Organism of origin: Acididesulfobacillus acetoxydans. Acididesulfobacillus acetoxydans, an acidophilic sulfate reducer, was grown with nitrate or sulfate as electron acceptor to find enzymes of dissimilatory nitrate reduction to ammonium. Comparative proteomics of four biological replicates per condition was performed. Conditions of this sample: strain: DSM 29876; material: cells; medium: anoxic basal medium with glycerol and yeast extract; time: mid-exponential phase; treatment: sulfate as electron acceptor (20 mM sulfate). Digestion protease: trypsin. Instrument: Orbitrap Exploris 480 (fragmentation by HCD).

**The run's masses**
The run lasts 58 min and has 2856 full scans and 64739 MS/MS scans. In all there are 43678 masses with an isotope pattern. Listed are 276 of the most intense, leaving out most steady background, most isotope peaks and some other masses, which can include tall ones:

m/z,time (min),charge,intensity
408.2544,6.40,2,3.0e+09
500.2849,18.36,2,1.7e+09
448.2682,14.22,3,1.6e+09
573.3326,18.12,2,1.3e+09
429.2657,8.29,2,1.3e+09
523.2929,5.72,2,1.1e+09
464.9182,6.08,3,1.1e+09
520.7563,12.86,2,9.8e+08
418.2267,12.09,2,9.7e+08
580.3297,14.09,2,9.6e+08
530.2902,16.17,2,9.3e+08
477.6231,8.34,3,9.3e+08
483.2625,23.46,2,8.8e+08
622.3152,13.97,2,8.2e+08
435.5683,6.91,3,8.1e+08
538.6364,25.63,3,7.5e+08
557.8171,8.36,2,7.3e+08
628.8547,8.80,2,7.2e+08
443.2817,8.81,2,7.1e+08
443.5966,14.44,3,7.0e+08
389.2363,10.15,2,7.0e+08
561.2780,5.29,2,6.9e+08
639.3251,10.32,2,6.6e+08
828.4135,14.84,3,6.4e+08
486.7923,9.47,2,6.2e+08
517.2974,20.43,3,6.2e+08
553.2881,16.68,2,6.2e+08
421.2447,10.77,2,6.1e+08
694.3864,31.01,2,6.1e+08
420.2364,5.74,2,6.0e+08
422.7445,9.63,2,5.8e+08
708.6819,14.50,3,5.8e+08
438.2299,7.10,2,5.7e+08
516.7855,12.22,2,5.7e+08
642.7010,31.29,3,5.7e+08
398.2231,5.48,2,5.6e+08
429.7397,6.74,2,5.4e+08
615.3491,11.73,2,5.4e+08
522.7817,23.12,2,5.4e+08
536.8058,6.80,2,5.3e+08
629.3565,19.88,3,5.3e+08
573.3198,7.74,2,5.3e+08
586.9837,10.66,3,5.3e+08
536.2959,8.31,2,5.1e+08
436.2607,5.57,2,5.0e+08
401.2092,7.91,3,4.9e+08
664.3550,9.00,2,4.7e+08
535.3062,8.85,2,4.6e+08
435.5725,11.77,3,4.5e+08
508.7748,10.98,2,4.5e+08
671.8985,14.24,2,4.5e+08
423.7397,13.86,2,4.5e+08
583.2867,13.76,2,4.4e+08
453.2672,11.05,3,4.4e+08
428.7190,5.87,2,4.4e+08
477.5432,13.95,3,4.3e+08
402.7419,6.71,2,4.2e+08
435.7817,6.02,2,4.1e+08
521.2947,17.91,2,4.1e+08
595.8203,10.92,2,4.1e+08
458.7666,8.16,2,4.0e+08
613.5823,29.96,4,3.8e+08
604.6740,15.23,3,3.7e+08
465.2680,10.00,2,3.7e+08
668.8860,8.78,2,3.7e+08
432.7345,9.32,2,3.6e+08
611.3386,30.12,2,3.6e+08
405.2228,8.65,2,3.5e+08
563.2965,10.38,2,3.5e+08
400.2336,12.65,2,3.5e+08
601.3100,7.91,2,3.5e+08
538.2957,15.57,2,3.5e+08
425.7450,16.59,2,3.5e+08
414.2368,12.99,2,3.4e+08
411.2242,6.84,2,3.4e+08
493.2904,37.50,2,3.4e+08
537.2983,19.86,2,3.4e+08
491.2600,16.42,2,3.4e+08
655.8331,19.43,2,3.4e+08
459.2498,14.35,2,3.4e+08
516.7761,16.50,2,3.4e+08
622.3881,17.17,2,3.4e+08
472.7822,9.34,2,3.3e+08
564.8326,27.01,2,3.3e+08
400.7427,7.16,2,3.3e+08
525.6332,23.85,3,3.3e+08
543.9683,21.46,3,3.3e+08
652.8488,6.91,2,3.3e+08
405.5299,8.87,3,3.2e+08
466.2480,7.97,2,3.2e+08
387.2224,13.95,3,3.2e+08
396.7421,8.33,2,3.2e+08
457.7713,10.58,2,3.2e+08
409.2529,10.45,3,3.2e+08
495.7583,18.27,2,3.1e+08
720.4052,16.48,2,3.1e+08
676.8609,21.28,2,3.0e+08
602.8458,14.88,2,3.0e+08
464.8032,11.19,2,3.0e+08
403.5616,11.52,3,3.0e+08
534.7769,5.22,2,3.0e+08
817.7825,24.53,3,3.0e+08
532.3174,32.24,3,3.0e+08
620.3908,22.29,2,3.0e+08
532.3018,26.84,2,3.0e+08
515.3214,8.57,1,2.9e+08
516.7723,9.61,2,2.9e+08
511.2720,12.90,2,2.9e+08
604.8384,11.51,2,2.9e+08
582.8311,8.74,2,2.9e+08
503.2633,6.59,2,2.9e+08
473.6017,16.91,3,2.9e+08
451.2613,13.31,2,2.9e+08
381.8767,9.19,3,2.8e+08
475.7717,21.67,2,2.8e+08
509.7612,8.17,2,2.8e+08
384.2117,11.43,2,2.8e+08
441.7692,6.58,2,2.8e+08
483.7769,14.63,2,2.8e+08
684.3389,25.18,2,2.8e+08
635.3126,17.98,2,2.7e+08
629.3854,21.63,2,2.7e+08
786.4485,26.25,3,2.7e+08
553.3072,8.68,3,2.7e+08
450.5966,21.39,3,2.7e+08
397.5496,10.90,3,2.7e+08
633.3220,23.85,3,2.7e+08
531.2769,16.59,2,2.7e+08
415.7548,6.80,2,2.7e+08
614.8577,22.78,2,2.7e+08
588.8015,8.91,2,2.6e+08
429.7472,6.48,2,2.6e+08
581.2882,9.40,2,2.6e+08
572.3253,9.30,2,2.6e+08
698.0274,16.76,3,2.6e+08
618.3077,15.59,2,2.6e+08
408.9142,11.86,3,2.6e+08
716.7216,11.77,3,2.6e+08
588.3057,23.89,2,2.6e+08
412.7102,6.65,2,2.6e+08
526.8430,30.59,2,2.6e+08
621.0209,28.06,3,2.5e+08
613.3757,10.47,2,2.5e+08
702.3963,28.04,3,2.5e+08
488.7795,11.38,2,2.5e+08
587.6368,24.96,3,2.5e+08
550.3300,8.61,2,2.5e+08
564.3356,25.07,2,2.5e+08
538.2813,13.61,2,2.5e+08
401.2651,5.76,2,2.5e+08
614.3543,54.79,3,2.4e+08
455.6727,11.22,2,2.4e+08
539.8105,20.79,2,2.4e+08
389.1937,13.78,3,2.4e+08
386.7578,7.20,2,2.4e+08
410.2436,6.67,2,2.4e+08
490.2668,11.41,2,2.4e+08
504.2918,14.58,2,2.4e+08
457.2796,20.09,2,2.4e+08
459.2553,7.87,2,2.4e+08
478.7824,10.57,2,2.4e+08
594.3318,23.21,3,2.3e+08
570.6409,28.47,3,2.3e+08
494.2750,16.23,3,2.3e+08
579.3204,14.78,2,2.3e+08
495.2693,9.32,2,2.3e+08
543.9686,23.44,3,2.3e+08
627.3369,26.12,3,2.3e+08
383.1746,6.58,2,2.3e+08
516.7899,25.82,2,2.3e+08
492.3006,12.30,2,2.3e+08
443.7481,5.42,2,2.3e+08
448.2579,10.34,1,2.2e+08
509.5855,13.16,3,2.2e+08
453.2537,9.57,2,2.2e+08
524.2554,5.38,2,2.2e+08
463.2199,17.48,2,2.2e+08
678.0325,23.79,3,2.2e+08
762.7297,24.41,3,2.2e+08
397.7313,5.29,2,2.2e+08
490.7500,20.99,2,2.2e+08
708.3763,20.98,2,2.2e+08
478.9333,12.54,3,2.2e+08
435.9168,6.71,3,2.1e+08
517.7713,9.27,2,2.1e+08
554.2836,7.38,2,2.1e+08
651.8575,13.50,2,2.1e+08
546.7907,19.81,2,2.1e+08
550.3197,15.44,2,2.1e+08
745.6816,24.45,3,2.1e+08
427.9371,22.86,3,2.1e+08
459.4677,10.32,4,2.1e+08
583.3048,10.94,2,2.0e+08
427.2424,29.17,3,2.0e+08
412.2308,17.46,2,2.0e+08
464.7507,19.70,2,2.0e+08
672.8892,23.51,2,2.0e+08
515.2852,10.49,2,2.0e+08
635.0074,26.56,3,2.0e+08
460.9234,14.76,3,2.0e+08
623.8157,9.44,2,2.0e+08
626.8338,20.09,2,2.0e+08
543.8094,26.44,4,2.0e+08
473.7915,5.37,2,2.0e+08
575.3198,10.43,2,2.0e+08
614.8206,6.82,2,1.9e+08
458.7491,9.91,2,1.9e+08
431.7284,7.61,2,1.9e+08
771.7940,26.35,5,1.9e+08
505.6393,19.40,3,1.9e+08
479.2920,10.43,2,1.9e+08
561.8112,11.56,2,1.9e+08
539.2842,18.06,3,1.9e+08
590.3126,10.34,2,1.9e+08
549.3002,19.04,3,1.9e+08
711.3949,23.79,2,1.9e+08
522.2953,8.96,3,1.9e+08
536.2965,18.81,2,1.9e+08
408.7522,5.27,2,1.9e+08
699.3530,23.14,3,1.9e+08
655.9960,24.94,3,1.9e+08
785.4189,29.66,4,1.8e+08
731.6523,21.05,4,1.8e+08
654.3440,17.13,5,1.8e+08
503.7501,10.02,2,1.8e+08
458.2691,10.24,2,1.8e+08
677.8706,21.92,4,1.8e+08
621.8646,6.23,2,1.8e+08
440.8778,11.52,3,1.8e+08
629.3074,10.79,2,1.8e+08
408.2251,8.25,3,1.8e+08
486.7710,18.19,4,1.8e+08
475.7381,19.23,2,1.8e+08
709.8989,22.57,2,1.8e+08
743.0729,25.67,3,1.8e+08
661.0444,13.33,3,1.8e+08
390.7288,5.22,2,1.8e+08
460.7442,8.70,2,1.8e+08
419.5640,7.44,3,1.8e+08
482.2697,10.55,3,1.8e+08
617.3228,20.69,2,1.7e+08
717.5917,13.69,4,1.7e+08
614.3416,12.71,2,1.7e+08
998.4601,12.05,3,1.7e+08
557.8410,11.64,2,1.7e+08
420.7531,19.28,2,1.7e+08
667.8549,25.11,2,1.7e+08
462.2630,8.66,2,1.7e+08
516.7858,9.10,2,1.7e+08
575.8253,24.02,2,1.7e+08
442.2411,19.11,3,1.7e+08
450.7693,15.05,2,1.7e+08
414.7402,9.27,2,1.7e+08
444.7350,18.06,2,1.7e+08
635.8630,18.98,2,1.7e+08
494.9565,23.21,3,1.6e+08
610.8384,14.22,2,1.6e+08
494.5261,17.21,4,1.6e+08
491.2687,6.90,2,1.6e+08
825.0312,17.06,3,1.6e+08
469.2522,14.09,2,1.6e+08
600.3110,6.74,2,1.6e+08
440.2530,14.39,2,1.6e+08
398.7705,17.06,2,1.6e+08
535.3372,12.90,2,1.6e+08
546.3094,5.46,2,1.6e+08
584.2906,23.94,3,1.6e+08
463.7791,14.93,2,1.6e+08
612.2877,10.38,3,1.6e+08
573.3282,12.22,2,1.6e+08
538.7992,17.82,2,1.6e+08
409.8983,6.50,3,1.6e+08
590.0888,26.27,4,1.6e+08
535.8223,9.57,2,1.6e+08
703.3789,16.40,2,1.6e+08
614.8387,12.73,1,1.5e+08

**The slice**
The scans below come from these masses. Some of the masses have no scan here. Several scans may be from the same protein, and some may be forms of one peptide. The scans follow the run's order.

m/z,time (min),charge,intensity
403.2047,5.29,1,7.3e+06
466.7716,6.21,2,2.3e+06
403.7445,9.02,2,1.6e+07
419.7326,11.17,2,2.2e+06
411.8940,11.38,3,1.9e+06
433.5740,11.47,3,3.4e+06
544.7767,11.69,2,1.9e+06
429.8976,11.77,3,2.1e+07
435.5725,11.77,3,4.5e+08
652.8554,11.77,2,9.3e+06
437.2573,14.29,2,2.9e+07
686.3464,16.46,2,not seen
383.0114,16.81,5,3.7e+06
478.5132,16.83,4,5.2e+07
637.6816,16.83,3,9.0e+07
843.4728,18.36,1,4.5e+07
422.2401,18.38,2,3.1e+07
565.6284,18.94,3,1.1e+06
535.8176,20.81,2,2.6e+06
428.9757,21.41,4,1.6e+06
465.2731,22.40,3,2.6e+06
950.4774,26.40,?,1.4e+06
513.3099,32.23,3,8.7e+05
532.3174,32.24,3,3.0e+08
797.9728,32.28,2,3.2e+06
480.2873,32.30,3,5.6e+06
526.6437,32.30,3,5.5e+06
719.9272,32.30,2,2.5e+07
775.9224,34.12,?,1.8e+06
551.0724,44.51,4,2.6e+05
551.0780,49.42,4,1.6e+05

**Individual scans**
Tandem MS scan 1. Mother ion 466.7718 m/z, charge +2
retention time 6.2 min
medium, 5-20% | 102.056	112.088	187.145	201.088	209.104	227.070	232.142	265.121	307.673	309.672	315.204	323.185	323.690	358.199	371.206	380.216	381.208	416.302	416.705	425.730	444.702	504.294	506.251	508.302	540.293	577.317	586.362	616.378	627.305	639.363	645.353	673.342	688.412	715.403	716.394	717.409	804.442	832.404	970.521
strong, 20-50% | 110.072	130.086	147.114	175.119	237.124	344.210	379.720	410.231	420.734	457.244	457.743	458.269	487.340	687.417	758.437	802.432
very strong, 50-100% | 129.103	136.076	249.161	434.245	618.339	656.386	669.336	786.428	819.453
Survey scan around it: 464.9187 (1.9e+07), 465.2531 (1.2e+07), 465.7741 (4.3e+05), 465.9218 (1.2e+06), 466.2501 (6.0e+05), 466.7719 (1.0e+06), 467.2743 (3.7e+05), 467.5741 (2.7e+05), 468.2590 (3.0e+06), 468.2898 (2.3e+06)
Call: LYARNPAK
Confidence: 99%
From: Methyltransferase (DEACI_1278, A0A8S0Y2C6)
Ion assignments: 618.34 is b5; 656.39 is y6; 786.43 is b7; 129.10 is y1-H2O; 819.45 is y7; 249.16 is a2; 136.08 is immonium Y; 147.11 is y1; 130.09 is y1-NH3; 758.44 is a7; 410.23 is y7^2+; 802.43 is y7-NH3; 639.36 is y6-NH3; 309.67 is b5^2+; 315.20 is y3; 504.29 is b4; 112.09 is immonium R-NH3; 358.20 is b6^2+

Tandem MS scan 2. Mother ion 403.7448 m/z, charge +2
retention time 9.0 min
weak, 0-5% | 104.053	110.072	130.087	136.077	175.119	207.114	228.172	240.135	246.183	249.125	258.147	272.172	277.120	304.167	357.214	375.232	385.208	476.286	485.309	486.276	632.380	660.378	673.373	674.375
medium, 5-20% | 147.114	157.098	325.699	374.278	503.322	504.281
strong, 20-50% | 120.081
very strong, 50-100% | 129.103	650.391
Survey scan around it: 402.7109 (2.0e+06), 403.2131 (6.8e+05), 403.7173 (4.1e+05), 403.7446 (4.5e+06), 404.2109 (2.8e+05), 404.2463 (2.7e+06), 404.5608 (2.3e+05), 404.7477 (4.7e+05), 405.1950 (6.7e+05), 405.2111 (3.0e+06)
Call: GVFEKVK
Confidence: 99%
From: Acyl carrier protein (acpP, A0A8S0XCP7)
Ion assignments: 129.10 is a2; 650.39 is y5; 120.08 is immonium F; 325.70 is y5^2+; 503.32 is y4; 504.28 is internal VFEK; 157.10 is b2; 374.28 is y3; 147.11 is y1; 246.18 is y2; 130.09 is y1-NH3; 277.12 is internal FE; 485.31 is y4-H2O; 240.14 is internal EK-H2O; 249.13 is internal FE-CO; 375.23 is y6^2+; 632.38 is y5-H2O; 357.21 is internal EKV; 660.38 is b6; 228.17 is y2-H2O; 258.15 is internal EK; 304.17 is b3

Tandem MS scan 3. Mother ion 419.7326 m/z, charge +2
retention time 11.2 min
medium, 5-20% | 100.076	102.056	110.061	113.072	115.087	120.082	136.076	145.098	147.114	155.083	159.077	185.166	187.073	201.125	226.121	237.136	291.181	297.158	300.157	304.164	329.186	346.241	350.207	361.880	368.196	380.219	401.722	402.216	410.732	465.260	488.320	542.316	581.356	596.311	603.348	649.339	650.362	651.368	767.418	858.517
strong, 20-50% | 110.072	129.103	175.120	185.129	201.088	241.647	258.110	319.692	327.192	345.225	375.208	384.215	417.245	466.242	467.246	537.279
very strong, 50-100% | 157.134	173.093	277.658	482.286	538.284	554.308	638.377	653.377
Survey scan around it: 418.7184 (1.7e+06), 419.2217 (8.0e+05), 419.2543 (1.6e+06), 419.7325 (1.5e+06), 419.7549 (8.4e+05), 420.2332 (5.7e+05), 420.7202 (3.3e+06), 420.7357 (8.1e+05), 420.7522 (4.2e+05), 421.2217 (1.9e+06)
Call: AEGVHGLR
Confidence: 99%
From: 4-hydroxy-3-methylbut-2-en-1-yl diphosphate synthase (flavodoxin) (ispG, A0A8S0Y3Y1)
Ion assignments: 638.38 is y6; 482.29 is y4; 173.09 is a2; 241.65 is y4^2+; 175.12 is y1; 110.07 is immonium H; 319.69 is y6^2+; 345.23 is y3; 258.11 is b3; 201.09 is b2; 375.21 is y7-H2O^2+; 384.22 is y7^2+; 767.42 is y7; 102.06 is immonium E; 581.36 is y5; 291.18 is y5^2+; 410.73 is prec-H2O^2+; 465.26 is y4-NH3

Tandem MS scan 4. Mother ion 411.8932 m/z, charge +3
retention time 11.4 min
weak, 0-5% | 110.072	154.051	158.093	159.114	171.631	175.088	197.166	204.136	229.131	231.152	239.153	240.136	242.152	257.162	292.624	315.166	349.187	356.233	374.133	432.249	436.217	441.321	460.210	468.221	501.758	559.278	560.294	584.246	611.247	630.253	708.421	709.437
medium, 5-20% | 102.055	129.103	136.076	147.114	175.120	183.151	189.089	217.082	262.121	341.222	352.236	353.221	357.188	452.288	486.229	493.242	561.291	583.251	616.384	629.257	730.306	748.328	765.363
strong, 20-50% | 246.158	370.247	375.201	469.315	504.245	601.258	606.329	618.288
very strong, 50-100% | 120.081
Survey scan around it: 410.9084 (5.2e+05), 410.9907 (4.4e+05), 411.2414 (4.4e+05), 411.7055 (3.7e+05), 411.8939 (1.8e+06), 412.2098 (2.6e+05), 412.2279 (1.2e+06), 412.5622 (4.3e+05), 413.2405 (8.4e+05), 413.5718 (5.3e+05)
Call: KQIVFNEEAR
Confidence: 99%
From: Chaperonin GroEL (groEL, A0A8S0XW11)
Ion assignments: 120.08 is immonium F; 469.32 is b4; 246.16 is y2; 370.25 is b3; 504.25 is y4; 601.26 is y5-NH3; 618.29 is y5; 375.20 is y3; 175.12 is y1; 748.33 is y6-NH3; 102.06 is immonium E; 616.38 is b5; 765.36 is y6; 452.29 is b4-NH3; 486.23 is y4-H2O; 357.19 is y3-H2O; 262.12 is internal FN; 341.22 is internal QIV; 353.22 is b3-NH3; 352.24 is b3-H2O; 441.32 is a4; 240.14 is b2-NH3; 242.15 is internal QI; 257.16 is b2; 229.13 is y2-NH3; 158.09 is y1-NH3; 239.15 is b2-H2O

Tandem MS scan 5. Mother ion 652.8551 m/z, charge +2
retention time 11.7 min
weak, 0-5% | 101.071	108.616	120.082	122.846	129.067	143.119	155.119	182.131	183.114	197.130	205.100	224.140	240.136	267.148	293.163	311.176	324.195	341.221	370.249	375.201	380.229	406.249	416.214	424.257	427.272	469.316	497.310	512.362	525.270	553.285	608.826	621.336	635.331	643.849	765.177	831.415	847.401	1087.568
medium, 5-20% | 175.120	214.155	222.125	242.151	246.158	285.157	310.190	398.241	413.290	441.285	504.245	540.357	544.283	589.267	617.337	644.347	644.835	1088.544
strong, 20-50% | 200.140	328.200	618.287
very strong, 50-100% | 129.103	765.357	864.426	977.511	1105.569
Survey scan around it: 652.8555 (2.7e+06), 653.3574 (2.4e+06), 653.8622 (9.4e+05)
Against scan 4, this peptide measures about 71.04 Da heavier. Shared peaks include that scan's y1, y2, y3, y4, y5 and y6. Moved by the same mass: scan 4's b2 to 328.20 (b3 here), b3 to 441.29 (b4 here), b4 to 540.36 (b5 here).
Call: AKQIVFNEEAR
Confidence: 99%
From: Chaperonin GroEL (groEL, A0A8S0XW11)
Ion assignments: 864.43 is y7; 977.51 is y8; 1105.57 is y9; 765.36 is y6; 200.14 is b2; 328.20 is b3; 618.29 is y5; 544.28 is y9-H2O^2+; 1088.54 is y9-NH3; 441.29 is b4; 644.35 is prec-NH3^2+; 617.34 is y10^2+; 246.16 is y2; 310.19 is b3-H2O; 175.12 is y1; 214.16 is internal QI-CO; 242.15 is internal QI; 540.36 is b5; 504.25 is y4; 413.29 is a4; 1087.57 is y9-H2O; 101.07 is immonium Q; 375.20 is y3; 643.85 is prec-H2O^2+; 341.22 is internal QIV; 183.11 is b2-NH3; 311.18 is b3-NH3; 182.13 is b2-H2O; 120.08 is immonium F; 608.83 is y10-NH3^2+; 512.36 is a5; 424.26 is b4-NH3; 847.40 is y7-NH3; 469.32 is internal KQIV; 370.25 is internal KQI; 553.29 is y9^2+

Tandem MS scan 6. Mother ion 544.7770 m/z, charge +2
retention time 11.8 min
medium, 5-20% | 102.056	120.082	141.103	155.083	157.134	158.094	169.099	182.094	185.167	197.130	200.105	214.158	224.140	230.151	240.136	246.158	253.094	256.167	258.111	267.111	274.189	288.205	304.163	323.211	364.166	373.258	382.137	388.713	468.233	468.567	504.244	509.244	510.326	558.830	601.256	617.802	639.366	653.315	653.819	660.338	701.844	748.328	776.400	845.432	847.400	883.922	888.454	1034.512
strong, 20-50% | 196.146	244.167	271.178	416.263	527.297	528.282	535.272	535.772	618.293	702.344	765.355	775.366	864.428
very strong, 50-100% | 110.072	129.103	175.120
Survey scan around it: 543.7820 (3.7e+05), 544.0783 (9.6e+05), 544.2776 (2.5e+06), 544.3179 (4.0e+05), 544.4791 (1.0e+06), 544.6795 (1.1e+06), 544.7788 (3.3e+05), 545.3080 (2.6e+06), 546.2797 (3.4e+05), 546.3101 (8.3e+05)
Against scan 4, the neutral mass is about 145.12 Da lighter. The peaks in common include scan 4's y1, y2, y4, y5 and y6.
Call: [-17.0265]-QIVFNEEAR
Confidence: 99%
From: Chaperonin GroEL (groEL, A0A8S0XW11)
Ion assignments: 175.12 is y1; 618.29 is y5; 765.36 is y6; 864.43 is y7; 535.77 is prec-H2O^2+; 748.33 is y6-NH3; 847.40 is y7-NH3; 120.08 is immonium F; 102.06 is immonium E; 197.13 is a2; 158.09 is y1-NH3; 246.16 is y2; 504.24 is y4; 601.26 is y5-NH3

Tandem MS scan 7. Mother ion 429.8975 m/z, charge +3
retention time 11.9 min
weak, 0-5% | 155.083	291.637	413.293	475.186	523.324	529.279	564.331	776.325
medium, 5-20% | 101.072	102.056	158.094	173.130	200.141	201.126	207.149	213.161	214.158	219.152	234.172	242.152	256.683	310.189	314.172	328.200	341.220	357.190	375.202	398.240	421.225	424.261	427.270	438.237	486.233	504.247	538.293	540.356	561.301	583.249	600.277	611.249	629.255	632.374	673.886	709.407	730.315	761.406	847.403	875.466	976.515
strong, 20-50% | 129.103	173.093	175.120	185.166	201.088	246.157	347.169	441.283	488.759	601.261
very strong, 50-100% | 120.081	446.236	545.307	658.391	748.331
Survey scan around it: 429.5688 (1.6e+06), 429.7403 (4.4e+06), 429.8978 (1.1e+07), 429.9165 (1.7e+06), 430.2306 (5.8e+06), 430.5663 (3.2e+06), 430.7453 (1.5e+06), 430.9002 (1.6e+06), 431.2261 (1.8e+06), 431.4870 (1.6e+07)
Relative to scan 5, the neutral mass is about 17.02 Da lighter. Shared peaks include that scan's b2, b3, b4, b5, y1, y2, y3 and y4. Moved by the same mass: scan 5's y5 to 601.26, y6 to 748.33, y7 to 847.40.
Call: AKQIVFN[-17.0265]EEAR
Confidence: 75%
From: Chaperonin GroEL (groEL, A0A8S0XW11), if the peptide is right
Ion assignments: 120.08 is immonium F; 748.33 is y6; 601.26 is y5; 201.09 is internal EA; 441.28 is b4; 185.17 is internal IV-CO; 173.09 is internal EA-CO; 246.16 is y2; 175.12 is y1; 486.23 is y4-H2O; 328.20 is b3; 213.16 is internal IV; 540.36 is b5; 200.14 is b2; 102.06 is immonium E; 504.25 is y4; 583.25 is y5-H2O; 730.32 is y6-H2O; 101.07 is immonium Q; 424.26 is b4-NH3; 375.20 is y3; 357.19 is y3-H2O; 214.16 is internal QI-CO; 847.40 is y7; 242.15 is internal QI; 310.19 is b3-H2O; 341.22 is internal QIV; 158.09 is y1-NH3; 413.29 is a4; 523.32 is b5-NH3

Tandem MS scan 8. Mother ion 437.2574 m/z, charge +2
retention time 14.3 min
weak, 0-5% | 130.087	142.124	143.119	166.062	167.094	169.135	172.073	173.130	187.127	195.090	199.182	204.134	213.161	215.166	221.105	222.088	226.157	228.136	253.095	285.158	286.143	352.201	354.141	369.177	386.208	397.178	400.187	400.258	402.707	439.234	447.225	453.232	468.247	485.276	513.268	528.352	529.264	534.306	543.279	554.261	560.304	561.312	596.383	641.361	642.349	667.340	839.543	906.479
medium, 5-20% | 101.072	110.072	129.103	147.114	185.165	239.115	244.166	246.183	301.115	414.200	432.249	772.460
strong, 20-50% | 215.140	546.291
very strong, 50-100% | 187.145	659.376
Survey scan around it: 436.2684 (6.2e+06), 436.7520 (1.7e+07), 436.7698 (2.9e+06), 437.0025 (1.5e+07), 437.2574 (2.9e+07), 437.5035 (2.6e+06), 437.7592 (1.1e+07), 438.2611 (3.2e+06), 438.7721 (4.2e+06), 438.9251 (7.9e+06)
Call: TLLNGEVK
Confidence: 99%
From: Fumarylacetoacetate (FAA) hydrolase family (DEACI_1397, A0A8S0W7S2)
Ion assignments: 187.15 is a2; 659.38 is y6; 546.29 is y5; 215.14 is b2; 129.10 is y1-H2O; 246.18 is y2; 432.25 is y4; 147.11 is y1; 301.12 is internal NGE; 772.46 is y7; 414.20 is internal LNGE; 529.26 is y5-NH3; 642.35 is y6-NH3; 228.14 is internal LN; 400.19 is internal NGEV; 130.09 is y1-NH3; 172.07 is internal NG; 285.16 is internal LNG; 641.36 is y6-H2O; 286.14 is internal GEV
Likely also present: THLSLTHDPTLKGVPK/4 at m/z 436.75, with 239.12 is b2; 244.17 is y2; 352.20 is b3; 400.26 is y4; 439.23 is b4; 528.35 is y5; 839.54 is y8

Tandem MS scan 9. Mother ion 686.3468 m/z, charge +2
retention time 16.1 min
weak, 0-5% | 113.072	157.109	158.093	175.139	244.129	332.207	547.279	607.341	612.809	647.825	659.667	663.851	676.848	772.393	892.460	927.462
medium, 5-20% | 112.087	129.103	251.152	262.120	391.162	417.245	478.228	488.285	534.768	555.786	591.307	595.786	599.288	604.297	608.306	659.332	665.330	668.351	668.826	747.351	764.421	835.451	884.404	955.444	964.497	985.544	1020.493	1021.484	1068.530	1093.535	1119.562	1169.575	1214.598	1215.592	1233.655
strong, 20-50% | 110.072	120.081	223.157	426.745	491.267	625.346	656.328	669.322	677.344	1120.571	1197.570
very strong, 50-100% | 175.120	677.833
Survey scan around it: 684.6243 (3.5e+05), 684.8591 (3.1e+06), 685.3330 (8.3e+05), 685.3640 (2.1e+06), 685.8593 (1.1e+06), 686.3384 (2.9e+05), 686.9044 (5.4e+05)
Call: FNEEARHALER
Confidence: 99%
From: Chaperonin GroEL (groEL, A0A8S0XW11)
Ion assignments: 677.83 is prec-NH3^2+; 175.12 is y1; 1197.57 is b10; 426.75 is y7^2+; 625.35 is y5; 677.34 is prec-H2O^2+; 110.07 is immonium H; 120.08 is immonium F; 491.27 is y8^2+; 604.30 is y10-NH3^2+; 747.35 is b6; 262.12 is b2; 1169.58 is a10; 488.29 is y4; 478.23 is b8^2+; 835.45 is y7-NH3; 1093.54 is y9-NH3; 1068.53 is b9; 964.50 is y8-NH3; 534.77 is b9^2+; 955.44 is b8; 599.29 is b10^2+; 112.09 is immonium R-NH3; 555.79 is y9^2+; 884.40 is b7; 764.42 is y6-NH3; 417.25 is y3; 391.16 is b3; 612.81 is y10^2+; 158.09 is y1-NH3; 157.11 is y1-H2O; 547.28 is y9-NH3^2+

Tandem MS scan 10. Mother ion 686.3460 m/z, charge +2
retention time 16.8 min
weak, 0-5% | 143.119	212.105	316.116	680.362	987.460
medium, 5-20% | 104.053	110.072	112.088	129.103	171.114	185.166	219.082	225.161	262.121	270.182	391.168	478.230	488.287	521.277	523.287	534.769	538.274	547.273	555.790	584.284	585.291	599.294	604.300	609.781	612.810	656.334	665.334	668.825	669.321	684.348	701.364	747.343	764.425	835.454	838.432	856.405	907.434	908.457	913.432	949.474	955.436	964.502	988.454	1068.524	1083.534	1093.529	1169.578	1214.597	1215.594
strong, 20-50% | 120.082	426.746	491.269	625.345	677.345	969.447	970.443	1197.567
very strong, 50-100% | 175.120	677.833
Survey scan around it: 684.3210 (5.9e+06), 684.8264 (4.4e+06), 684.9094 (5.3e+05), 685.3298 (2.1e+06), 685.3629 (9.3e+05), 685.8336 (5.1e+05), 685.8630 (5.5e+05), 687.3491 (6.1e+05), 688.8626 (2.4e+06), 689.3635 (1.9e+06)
The same precursor as scan 9. Shared peaks include that scan's b10^2+, y1, y4, y5, y7^2+, y8^2+, y9^2+ and y10^2+.
Call: FNEEARHALER
Confidence: 99%
From: Chaperonin GroEL (groEL, A0A8S0XW11)
Ion assignments: 677.83 is prec-NH3^2+; 175.12 is y1; 1197.57 is b10; 426.75 is y7^2+; 625.35 is y5; 677.35 is prec-H2O^2+; 120.08 is immonium F; 491.27 is y8^2+; 604.30 is y10-NH3^2+; 262.12 is b2; 1169.58 is a10; 955.44 is b8; 599.29 is b10^2+; 1093.53 is y9-NH3; 1068.52 is b9; 747.34 is b6; 110.07 is immonium H; 835.45 is y7-NH3; 964.50 is y8-NH3; 488.29 is y4; 764.43 is y6-NH3; 555.79 is y9^2+; 612.81 is y10^2+; 478.23 is b8^2+; 112.09 is immonium R-NH3; 534.77 is b9^2+; 391.17 is b3; 547.27 is y9-NH3^2+

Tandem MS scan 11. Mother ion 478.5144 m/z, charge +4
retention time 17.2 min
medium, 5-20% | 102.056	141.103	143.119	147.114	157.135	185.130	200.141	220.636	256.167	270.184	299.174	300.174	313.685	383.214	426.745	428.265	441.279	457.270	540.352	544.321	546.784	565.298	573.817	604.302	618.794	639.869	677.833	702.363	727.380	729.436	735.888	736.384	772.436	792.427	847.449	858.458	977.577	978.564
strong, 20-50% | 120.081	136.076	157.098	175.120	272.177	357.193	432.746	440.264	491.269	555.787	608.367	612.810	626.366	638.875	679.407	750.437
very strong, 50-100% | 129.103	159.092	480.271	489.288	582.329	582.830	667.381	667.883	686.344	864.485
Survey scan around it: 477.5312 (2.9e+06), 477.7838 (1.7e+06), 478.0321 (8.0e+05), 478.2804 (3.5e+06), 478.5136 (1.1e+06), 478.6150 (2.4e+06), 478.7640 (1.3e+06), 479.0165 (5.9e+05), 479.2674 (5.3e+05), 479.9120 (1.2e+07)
Against scan 9, the neutral mass is about 539.35 Da heavier. Shared peaks include scan 9's y1, y7^2+, y8^2+, y9^2+ and y10^2+.
Call: AKQIVFNEEARHALER
Confidence: 99%
From: Chaperonin GroEL (groEL, A0A8S0XW11)
Ion assignments: 686.34 is y11^2+; 612.81 is y10^2+; 120.08 is immonium F; 175.12 is y1; 491.27 is y8^2+; 555.79 is y9^2+; 426.75 is y7^2+; 677.83 is y11-NH3^2+; 792.43 is y13^2+; 736.38 is y12^2+ isotope; 441.28 is b4; 735.89 is y12^2+; 200.14 is b2; 540.35 is b5; 102.06 is immonium E; 604.30 is y10-NH3^2+; 847.45 is y14-H2O^2+; 546.78 is y9-H2O^2+
Likely also present: VGLWINAAKPHAR/3 at m/z 478.28, with 157.10 is b2; 270.18 is b3; 383.21 is y3; 480.27 is y4; 608.37 is y5; 679.41 is y6; 750.44 is y7; 864.49 is y8

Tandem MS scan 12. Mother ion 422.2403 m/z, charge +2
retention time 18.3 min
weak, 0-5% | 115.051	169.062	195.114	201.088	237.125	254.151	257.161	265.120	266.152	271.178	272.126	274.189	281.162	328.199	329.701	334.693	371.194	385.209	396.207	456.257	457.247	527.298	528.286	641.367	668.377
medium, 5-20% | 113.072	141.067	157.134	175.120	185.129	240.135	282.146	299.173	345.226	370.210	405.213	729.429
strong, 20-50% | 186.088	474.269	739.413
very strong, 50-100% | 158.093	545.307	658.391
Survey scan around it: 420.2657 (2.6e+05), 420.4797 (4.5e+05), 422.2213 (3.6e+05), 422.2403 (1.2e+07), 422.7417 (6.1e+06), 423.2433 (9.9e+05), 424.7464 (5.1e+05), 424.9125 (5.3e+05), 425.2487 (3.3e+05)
Call: NALAEAVR
Confidence: 99%
From: Chaperonin GroEL (groEL, A0A8S0XW11)
Ion assignments: 545.31 is y5; 658.39 is y6; 158.09 is a2; 186.09 is b2; 474.27 is y4; 299.17 is b3; 345.23 is y3; 175.12 is y1; 729.43 is y7; 370.21 is b4; 157.13 is internal AL-CO; 282.15 is b3-NH3; 185.13 is internal AL; 281.16 is b3-H2O; 328.20 is y3-NH3; 257.16 is y2-NH3; 272.13 is internal AEA; 274.19 is y2; 201.09 is internal AE; 456.26 is y4-H2O; 527.30 is y5-H2O; 385.21 is internal ALAE; 169.06 is b2-NH3; 641.37 is y6-NH3; 329.70 is y6^2+; 371.19 is internal AEAV; 271.18 is a3; 457.25 is y4-NH3

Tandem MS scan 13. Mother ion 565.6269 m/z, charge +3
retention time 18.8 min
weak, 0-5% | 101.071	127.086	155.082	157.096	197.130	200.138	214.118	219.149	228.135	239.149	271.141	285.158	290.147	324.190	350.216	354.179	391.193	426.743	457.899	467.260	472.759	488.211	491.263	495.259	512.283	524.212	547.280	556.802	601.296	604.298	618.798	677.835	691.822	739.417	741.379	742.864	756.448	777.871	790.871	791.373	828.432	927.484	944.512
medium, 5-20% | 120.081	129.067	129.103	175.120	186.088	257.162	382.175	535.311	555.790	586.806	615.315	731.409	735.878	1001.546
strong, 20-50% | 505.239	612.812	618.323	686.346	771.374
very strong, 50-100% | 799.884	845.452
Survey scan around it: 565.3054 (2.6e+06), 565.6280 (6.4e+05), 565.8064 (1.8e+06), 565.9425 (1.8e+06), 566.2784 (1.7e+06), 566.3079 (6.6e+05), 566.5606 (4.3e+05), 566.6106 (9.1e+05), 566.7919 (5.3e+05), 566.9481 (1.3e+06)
Relative to scan 11, this peptide measures about 216.17 Da lighter. The peaks in common include scan 11's y1, y7^2+, y8^2+, y9^2+, y10^2+, y11^2+ and y12^2+. Moved by the same mass: scan 11's b5 to 324.19 (b3 here).
Call: [-17.0265]-QIVFNEEARHALER
Confidence: 99%
From: Chaperonin GroEL (groEL, A0A8S0XW11)
Ion assignments: 686.35 is y11^2+; 612.81 is y10^2+; 175.12 is y1; 120.08 is immonium F; 735.88 is y12^2+; 555.79 is y9^2+; 197.13 is a2; 677.84 is y11-NH3^2+; 491.26 is y8^2+; 101.07 is immonium Q; 604.30 is b10^2+; 426.74 is y7^2+; 457.90 is y11^3+; 324.19 is b3; 547.28 is y9-NH3^2+
Likely also present: GAGVNLLNTDR/2 at m/z 565.31, with 129.07 is b2; 186.09 is b3; 285.16 is b4; 290.15 is y2; 391.19 is y3; 505.24 is y4; 512.28 is b6; 618.32 is y5; 731.41 is y6; 739.42 is b8; 845.45 is y7; 1001.55 is y9

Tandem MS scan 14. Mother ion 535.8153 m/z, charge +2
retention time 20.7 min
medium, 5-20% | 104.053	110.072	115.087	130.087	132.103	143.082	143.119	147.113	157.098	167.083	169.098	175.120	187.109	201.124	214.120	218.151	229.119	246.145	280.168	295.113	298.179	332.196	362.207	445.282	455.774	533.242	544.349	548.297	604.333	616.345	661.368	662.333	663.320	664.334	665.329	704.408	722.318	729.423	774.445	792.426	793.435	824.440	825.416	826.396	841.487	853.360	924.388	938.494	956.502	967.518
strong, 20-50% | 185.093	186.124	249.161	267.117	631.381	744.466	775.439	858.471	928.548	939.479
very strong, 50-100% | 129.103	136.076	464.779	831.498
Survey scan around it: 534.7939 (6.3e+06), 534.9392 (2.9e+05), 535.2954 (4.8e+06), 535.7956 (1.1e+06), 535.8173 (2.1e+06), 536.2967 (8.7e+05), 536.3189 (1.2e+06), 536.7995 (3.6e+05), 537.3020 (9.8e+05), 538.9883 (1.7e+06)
Call: AAPSLSVLNAK
Confidence: 99%
From: Methyltransferase (DEACI_1278, A0A8S0Y2C6)
Ion assignments: 464.78 is y9^2+; 831.50 is y8; 129.10 is y1-H2O; 744.47 is y7; 631.38 is y6; 928.55 is y9; 115.09 is a2; 147.11 is y1; 445.28 is y4; 544.35 is y5; 143.08 is b2; 455.77 is y9-H2O^2+; 201.12 is y2-NH3; 332.20 is y3; 280.17 is internal PSL-H2O; 218.15 is y2; 130.09 is y1-NH3; 298.18 is internal PSL

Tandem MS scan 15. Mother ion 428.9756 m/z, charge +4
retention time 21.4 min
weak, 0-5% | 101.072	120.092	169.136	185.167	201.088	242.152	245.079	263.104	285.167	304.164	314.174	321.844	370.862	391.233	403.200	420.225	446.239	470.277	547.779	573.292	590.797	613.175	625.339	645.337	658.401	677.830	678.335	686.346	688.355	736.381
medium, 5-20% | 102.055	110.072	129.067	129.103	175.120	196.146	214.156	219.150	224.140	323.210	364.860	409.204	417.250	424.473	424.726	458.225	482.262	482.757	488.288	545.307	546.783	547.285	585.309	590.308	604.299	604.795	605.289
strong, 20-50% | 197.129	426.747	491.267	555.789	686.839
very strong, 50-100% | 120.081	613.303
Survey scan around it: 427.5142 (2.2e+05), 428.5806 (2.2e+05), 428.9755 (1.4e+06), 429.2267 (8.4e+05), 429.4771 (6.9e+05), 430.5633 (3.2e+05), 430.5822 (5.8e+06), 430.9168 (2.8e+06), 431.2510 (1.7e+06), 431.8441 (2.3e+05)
Against scan 13, the neutral mass is about 18.01 Da heavier. Shared peaks include that scan's y1, y7^2+, y8^2+ and y9^2+. Moved by the same mass, divided by the ion's charge: that scan's b10^2+ to 613.30.
Call: QIVFN[+0.9840]EEARHALER
Confidence: 99%
From: Chaperonin GroEL (groEL, A0A8S0XW11)
Ion assignments: 613.30 is b10^2+; 120.08 is immonium F; 491.27 is y8^2+; 686.84 is y11^2+; 555.79 is y9^2+; 426.75 is y7^2+; 323.21 is b3-H2O; 175.12 is y1; 102.06 is immonium E; 409.20 is b10^3+; 458.23 is y11^3+; 224.14 is b2-H2O; 214.16 is a2; 482.26 is y8-H2O^2+; 604.80 is b10-NH3^2+; 604.30 is b10-H2O^2+; 585.31 is b5-H2O; 417.25 is y3; 424.73 is prec-NH3^4+; 547.29 is y9-NH3^2+; 424.47 is prec-H2O^4+; 488.29 is b4; 546.78 is y9-H2O^2+; 482.76 is y8-NH3^2+; 110.07 is immonium H; 470.28 is b4-H2O; 304.16 is y2; 263.10 is internal FN[+0.9840]; 678.34 is y11-NH3^2+; 736.38 is y12^2+; 677.83 is y11-H2O^2+; 101.07 is a1; 245.08 is internal N[+0.9840]E; 391.23 is y6^2+; 201.09 is internal EA; 625.34 is y5; 242.15 is b2; 370.86 is y9^3+; 314.17 is internal ALE

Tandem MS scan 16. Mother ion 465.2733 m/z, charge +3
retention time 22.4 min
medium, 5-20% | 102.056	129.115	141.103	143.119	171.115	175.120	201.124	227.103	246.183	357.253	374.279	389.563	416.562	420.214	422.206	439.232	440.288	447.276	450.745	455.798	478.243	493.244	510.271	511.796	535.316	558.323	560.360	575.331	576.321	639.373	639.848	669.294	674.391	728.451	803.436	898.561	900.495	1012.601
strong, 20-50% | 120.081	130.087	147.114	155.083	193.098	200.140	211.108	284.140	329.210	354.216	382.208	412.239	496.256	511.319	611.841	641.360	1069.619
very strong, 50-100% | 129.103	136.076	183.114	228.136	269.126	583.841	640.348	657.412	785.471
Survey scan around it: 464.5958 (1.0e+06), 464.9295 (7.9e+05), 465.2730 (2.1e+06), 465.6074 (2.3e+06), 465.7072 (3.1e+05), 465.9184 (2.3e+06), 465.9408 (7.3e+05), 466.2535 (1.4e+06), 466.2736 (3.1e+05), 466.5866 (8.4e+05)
Call: LNPGNIGAPWKVK
Confidence: 99%
From: 4-hydroxy-3-methylbut-2-en-1-yl diphosphate synthase (flavodoxin) (ispG, A0A8S0Y3Y1)
Ion assignments: 129.10 is y1-H2O; 583.84 is y11^2+; 785.47 is y7; 657.41 is y5; 269.13 is internal NPG; 228.14 is b2; 329.21 is y5^2+; 211.11 is b2-NH3; 496.26 is b5; 147.11 is y1; 412.24 is internal PWK; 354.22 is a4; 200.14 is a2; 1069.62 is y10; 155.08 is internal PG; 284.14 is internal PW; 130.09 is y1-NH3; 382.21 is b4; 898.56 is y8; 1012.60 is y9; 575.33 is y11-NH3^2+; 246.18 is y2; 439.23 is internal PGNIG; 510.27 is internal PGNIGA; 728.45 is y6; 357.25 is y3-NH3; 535.32 is y10^2+; 374.28 is y3; 560.36 is y4; 389.56 is y11^3+; 171.12 is internal IG; 478.24 is b5-H2O; 143.12 is internal IG-CO

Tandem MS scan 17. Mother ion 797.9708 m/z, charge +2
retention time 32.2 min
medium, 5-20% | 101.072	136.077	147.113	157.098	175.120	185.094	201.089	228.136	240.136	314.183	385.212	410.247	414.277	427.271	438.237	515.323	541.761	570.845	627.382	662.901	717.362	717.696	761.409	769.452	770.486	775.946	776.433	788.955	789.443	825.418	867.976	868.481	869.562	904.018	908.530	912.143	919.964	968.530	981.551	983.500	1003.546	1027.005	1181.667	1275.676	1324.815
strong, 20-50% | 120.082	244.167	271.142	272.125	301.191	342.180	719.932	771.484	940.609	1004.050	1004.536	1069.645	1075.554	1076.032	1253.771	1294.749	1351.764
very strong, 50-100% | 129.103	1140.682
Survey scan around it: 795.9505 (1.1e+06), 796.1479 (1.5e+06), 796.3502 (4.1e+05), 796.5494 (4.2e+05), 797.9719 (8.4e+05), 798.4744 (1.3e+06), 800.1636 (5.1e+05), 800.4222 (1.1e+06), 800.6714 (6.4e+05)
Call: GVNALAEAVRVTLGPK
Confidence: 99%
From: Chaperonin GroEL (groEL, A0A8S0XW11)
Ion assignments: 129.10 is a2; 1140.68 is y11; 342.18 is b4; 1069.65 is y10; 719.93 is y14^2+; 301.19 is y3; 271.14 is b3; 244.17 is y2; 1253.77 is y12; 272.13 is internal AEA; 940.61 is y9; 1294.75 is b13; 1351.76 is b14; 788.96 is prec-H2O^2+; 789.44 is prec-NH3^2+; 770.49 is y7; 201.09 is internal AE; 627.38 is y12^2+; 869.56 is y8; 414.28 is y4; 662.90 is y13^2+; 314.18 is a4; 147.11 is y1; 769.45 is y15^2+; 1181.67 is b12; 157.10 is b2; 570.85 is y11^2+; 515.32 is y5; 438.24 is b5-NH3; 385.21 is internal ALAE; 981.55 is b10; 1324.82 is y13

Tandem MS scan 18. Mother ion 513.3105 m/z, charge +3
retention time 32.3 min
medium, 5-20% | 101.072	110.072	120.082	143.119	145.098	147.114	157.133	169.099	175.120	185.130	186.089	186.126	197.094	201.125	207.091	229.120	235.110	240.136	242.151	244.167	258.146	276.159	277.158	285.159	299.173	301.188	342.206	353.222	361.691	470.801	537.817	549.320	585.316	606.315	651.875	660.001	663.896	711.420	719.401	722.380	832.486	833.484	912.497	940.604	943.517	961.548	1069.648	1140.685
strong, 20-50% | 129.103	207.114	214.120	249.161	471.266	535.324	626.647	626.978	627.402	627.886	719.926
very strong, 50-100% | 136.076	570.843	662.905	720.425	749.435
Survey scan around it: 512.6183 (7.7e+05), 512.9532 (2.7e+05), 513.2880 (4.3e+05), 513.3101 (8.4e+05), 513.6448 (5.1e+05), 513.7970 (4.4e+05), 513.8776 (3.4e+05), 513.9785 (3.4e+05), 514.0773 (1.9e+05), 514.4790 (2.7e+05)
Against scan 17, this peptide measures about 57.02 Da lighter. Recurring here: that scan's y2, y3, y9, y10, y11, y11^2+, y13^2+ and y14^2+. Shifted by that mass: scan 17's b3 to 214.12 (b2 here), b4 to 285.16 (b3 here).
Call: VNALAEAVRVTLGPK
Confidence: 99%
From: Chaperonin GroEL (groEL, A0A8S0XW11)
Ion assignments: 570.84 is y11^2+; 662.91 is y13^2+; 720.43 is y14^2+ isotope; 719.93 is y14^2+; 129.10 is y1-H2O; 214.12 is b2; 249.16 is y5-H2O^2+; 535.32 is y10^2+; 711.42 is y14-NH3^2+; 244.17 is y2; 1140.69 is y11; 301.19 is y3; 285.16 is b3; 197.09 is b2-NH3; 940.60 is y9; 470.80 is y9^2+; 186.13 is a2; 299.17 is internal NAL; 1069.65 is y10; 147.11 is y1

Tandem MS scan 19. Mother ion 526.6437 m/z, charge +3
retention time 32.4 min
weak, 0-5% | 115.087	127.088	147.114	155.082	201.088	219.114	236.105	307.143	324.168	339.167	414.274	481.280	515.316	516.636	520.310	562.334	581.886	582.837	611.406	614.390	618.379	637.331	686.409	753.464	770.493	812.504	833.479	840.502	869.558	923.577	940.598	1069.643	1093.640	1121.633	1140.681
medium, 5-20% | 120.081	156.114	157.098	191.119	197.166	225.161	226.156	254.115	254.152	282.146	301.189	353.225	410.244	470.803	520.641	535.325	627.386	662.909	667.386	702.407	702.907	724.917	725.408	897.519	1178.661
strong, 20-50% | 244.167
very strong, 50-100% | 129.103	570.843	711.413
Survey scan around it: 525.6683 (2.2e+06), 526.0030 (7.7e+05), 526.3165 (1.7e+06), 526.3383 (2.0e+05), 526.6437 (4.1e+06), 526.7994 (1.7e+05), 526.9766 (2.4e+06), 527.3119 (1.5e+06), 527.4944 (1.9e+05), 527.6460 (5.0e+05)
Relative to scan 17, this peptide measures about 17.02 Da lighter. Shared peaks include scan 17's y7, y8, y9, y10, y11, y11^2+, y12^2+ and y13^2+. Shifted by that mass, divided by the ion's charge: that scan's y14^2+ to 711.41.
Call: GVN[-17.0265]ALAEAVRVTLGPK
Confidence: 90%
From: Chaperonin GroEL (groEL, A0A8S0XW11)
Ion assignments: 711.41 is y14^2+; 570.84 is y11^2+; 129.10 is a2; 244.17 is y2; 535.33 is y10^2+; 470.80 is y9^2+; 301.19 is y3; 627.39 is y12^2+; 157.10 is b2; 520.64 is prec-H2O^3+; 662.91 is y13^2+; 702.91 is y14-NH3^2+; 254.12 is b3; 282.15 is internal N[-17.0265]AL; 702.41 is y14-H2O^2+; 226.16 is y2-H2O; 940.60 is y9; 1069.64 is y10; 869.56 is y8; 770.49 is y7; 1140.68 is y11; 147.11 is y1; 753.46 is y7-NH3; 562.33 is y11-NH3^2+; 155.08 is internal GP; 201.09 is internal AE; 414.27 is y4; 614.39 is y6; 923.58 is y9-NH3; 307.14 is b4-H2O; 618.38 is y12-H2O^2+; 236.11 is b3-H2O; 127.09 is internal GP-CO

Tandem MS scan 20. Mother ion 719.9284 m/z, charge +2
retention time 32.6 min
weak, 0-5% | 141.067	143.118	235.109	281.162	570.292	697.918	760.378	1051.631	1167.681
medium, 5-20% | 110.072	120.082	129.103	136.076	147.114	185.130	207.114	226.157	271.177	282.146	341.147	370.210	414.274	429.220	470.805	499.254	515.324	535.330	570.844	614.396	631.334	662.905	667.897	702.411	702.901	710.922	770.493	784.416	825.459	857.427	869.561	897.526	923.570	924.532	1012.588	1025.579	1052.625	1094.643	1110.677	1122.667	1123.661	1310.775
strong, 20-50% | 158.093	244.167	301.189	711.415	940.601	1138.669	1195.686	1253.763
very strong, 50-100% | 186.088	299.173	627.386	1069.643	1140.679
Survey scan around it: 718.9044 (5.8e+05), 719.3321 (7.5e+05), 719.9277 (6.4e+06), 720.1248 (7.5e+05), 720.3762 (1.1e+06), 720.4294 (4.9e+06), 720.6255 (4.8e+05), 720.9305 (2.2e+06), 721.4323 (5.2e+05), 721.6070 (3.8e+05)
Against scan 18, the neutral mass is about 99.07 Da lighter. Shared peaks include that scan's y3, y9, y9^2+, y10, y10^2+, y11, y11^2+ and y13^2+. Shifted by that mass: that scan's b3 to 186.09 (b2 here).
Call: NALAEAVRVTLGPK
Confidence: 99%
From: Chaperonin GroEL (groEL, A0A8S0XW11)
Ion assignments: 1140.68 is y11; 186.09 is b2; 299.17 is b3; 1069.64 is y10; 627.39 is y12^2+; 1195.69 is b12; 301.19 is y3; 711.42 is prec-NH3^2+; 158.09 is a2; 940.60 is y9; 244.17 is y2; 1138.67 is b11; 1253.76 is y12; 710.92 is prec-H2O^2+; 662.91 is y13^2+; 869.56 is y8; 1025.58 is b10; 770.49 is y7; 370.21 is b4; 570.84 is y11^2+; 129.10 is y1-H2O; 414.27 is y4; 1123.66 is y11-NH3; 1110.68 is a11; 515.32 is y5; 924.53 is b9; 226.16 is y2-H2O; 470.81 is y9^2+; 1122.67 is y11-H2O; 825.46 is b8; 614.40 is y6; 1052.63 is y10-NH3; 271.18 is a3; 147.11 is y1; 535.33 is y10^2+; 282.15 is b3-NH3; 923.57 is y9-NH3; 185.13 is internal AL; 499.25 is b5; 570.29 is b6; 1051.63 is y10-H2O; 281.16 is b3-H2O

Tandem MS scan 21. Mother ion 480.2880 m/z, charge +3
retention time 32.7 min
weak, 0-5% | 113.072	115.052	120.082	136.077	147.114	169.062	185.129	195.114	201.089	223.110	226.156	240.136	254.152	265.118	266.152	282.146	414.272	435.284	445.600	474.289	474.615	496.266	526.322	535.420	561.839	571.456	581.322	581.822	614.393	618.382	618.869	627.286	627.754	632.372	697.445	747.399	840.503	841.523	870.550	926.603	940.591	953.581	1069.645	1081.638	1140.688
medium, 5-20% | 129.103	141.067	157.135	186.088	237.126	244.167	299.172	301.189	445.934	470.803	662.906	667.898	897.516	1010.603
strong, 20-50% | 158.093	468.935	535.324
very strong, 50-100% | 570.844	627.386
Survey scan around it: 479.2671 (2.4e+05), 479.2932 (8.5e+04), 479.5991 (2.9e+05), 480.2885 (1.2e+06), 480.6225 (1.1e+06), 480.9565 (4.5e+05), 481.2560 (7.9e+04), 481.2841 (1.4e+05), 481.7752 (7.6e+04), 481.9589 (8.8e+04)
The same neutral mass as scan 20, at another charge and at about the same time. The peaks in common include scan 20's y9, y9^2+, y10, y10^2+, y11, y11^2+, y12^2+ and y13^2+.
Call: NALAEAVRVTLGPK
Confidence: 99%
From: Chaperonin GroEL (groEL, A0A8S0XW11)
Ion assignments: 570.84 is y11^2+; 627.39 is y12^2+; 158.09 is a2; 535.32 is y10^2+; 186.09 is b2; 470.80 is y9^2+; 662.91 is y13^2+; 301.19 is y3; 244.17 is y2; 299.17 is b3; 129.10 is y1-H2O; 157.14 is internal AL-CO; 185.13 is internal AL; 147.11 is y1; 561.84 is y11-H2O^2+; 940.59 is y9; 526.32 is y10-H2O^2+; 1069.65 is y10; 201.09 is internal AE; 282.15 is b3-NH3; 474.29 is prec-H2O^3+; 414.27 is y4; 226.16 is y2-H2O; 435.28 is y8^2+; 169.06 is b2-NH3; 618.87 is y12-NH3^2+; 1140.69 is y11; 614.39 is y6; 618.38 is y12-H2O^2+; 474.62 is prec-NH3^3+

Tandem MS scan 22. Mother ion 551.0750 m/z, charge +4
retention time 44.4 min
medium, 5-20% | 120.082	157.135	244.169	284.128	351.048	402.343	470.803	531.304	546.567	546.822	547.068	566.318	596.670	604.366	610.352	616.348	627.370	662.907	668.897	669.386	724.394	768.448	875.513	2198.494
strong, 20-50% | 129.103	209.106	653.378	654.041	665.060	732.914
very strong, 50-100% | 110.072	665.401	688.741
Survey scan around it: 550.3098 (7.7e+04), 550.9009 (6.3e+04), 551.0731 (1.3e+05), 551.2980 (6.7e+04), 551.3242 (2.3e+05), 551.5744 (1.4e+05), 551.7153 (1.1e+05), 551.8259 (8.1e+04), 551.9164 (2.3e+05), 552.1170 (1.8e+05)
Against scan 18, the neutral mass is about 663.36 Da heavier. The peaks in common include that scan's y2, y9^2+ and y13^2+.
Call: HALERGVNALAEAVRVTLGPK
Confidence: 90%
From: Chaperonin GroEL (groEL, A0A8S0XW11)
Ion assignments: 688.74 is y20^3+; 110.07 is immonium H; 129.10 is y1-H2O; 665.06 is y19^3+; 653.38 is b19^3+; 209.11 is b2; 547.07 is prec-NH3^4+ isotope; 546.57 is prec-H2O^4+; 470.80 is y9^2+; 627.37 is y18^3+; 531.30 is b10^2+; 596.67 is b17^3+; 546.82 is prec-NH3^4+; 662.91 is y13^2+; 244.17 is y2

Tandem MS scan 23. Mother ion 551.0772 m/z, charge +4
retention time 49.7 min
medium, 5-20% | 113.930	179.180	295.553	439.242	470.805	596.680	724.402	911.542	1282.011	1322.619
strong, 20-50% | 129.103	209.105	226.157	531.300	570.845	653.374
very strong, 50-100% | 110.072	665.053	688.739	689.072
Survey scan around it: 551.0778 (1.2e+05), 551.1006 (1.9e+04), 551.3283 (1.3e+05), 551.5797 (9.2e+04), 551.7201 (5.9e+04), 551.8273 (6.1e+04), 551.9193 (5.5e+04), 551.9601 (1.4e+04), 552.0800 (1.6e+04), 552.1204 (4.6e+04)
Same precursor as scan 22, but 5 min later. Recurring here: scan 22's b2, b10^2+, b19^3+, y9^2+ and y20^3+.
Call: HALERGVNALAEAVRVTLGPK
Confidence: 90%
From: Chaperonin GroEL (groEL, A0A8S0XW11)
Ion assignments: 689.07 is y20^3+ isotope; 110.07 is immonium H; 688.74 is y20^3+; 653.37 is b19^3+; 129.10 is y1-H2O; 209.11 is b2; 570.85 is y11^2+; 226.16 is y2-H2O; 531.30 is b10^2+; 439.24 is b8^2+; 470.81 is y9^2+

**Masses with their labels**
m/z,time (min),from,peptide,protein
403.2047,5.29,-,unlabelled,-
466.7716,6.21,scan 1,LYARNPAK,Methyltransferase (A0A8S0Y2C6)
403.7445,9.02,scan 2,GVFEKVK,acpP
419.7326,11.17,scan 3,AEGVHGLR,ispG
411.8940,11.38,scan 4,KQIVFNEEAR,groEL
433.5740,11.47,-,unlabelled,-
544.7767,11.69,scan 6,[-17.0265]-QIVFNEEAR,groEL
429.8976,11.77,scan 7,AKQIVFN[-17.0265]EEAR (uncertain),"groEL, if the peptide is right"
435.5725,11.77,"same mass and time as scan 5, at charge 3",AKQIVFNEEAR,groEL
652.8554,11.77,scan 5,AKQIVFNEEAR,groEL
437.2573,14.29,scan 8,TLLNGEVK,Fumarylacetoacetate (FAA) hydrolase family (A0A8S0W7S2)
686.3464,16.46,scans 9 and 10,FNEEARHALER,groEL
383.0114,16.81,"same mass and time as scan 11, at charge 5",AKQIVFNEEARHALER,groEL
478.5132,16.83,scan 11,AKQIVFNEEARHALER,groEL
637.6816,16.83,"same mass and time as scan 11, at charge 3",AKQIVFNEEARHALER,groEL
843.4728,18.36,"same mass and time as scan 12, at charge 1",NALAEAVR,groEL
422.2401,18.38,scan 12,NALAEAVR,groEL
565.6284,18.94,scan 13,[-17.0265]-QIVFNEEARHALER,groEL
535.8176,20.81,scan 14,AAPSLSVLNAK,Methyltransferase (A0A8S0Y2C6)
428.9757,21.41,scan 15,QIVFN[+0.9840]EEARHALER,groEL
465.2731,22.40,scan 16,LNPGNIGAPWKVK,ispG
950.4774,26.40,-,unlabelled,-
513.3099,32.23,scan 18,VNALAEAVRVTLGPK,groEL
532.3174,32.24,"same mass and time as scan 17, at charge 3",GVNALAEAVRVTLGPK,groEL
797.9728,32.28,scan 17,GVNALAEAVRVTLGPK,groEL
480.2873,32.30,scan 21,NALAEAVRVTLGPK,groEL
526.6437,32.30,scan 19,GVN[-17.0265]ALAEAVRVTLGPK,groEL
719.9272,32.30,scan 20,NALAEAVRVTLGPK,groEL
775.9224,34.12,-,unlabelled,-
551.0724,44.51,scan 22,HALERGVNALAEAVRVTLGPK,groEL
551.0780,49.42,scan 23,HALERGVNALAEAVRVTLGPK,groEL

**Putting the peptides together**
- Scans 1 and 14: 2 peptides of Methyltransferase (DEACI_1278, A0A8S0Y2C6). These scans cover residues 4-14 and 75-82 of its 472 residues.
- Scans 3 and 16: 2 peptides of 4-hydroxy-3-methylbut-2-en-1-yl diphosphate synthase (flavodoxin) (ispG, A0A8S0Y3Y1). These scans cover residues 92-112 of its 357 residues.
- Scans 4, 5, 6, 9, 10, 11, 12, 13, 15, 17, 18, 19, 20, 21, 22 and 23: 11 peptides of Chaperonin GroEL (groEL, A0A8S0XW11). These scans cover residues 2-33 of its 546 residues. Scan 7 may belong here too.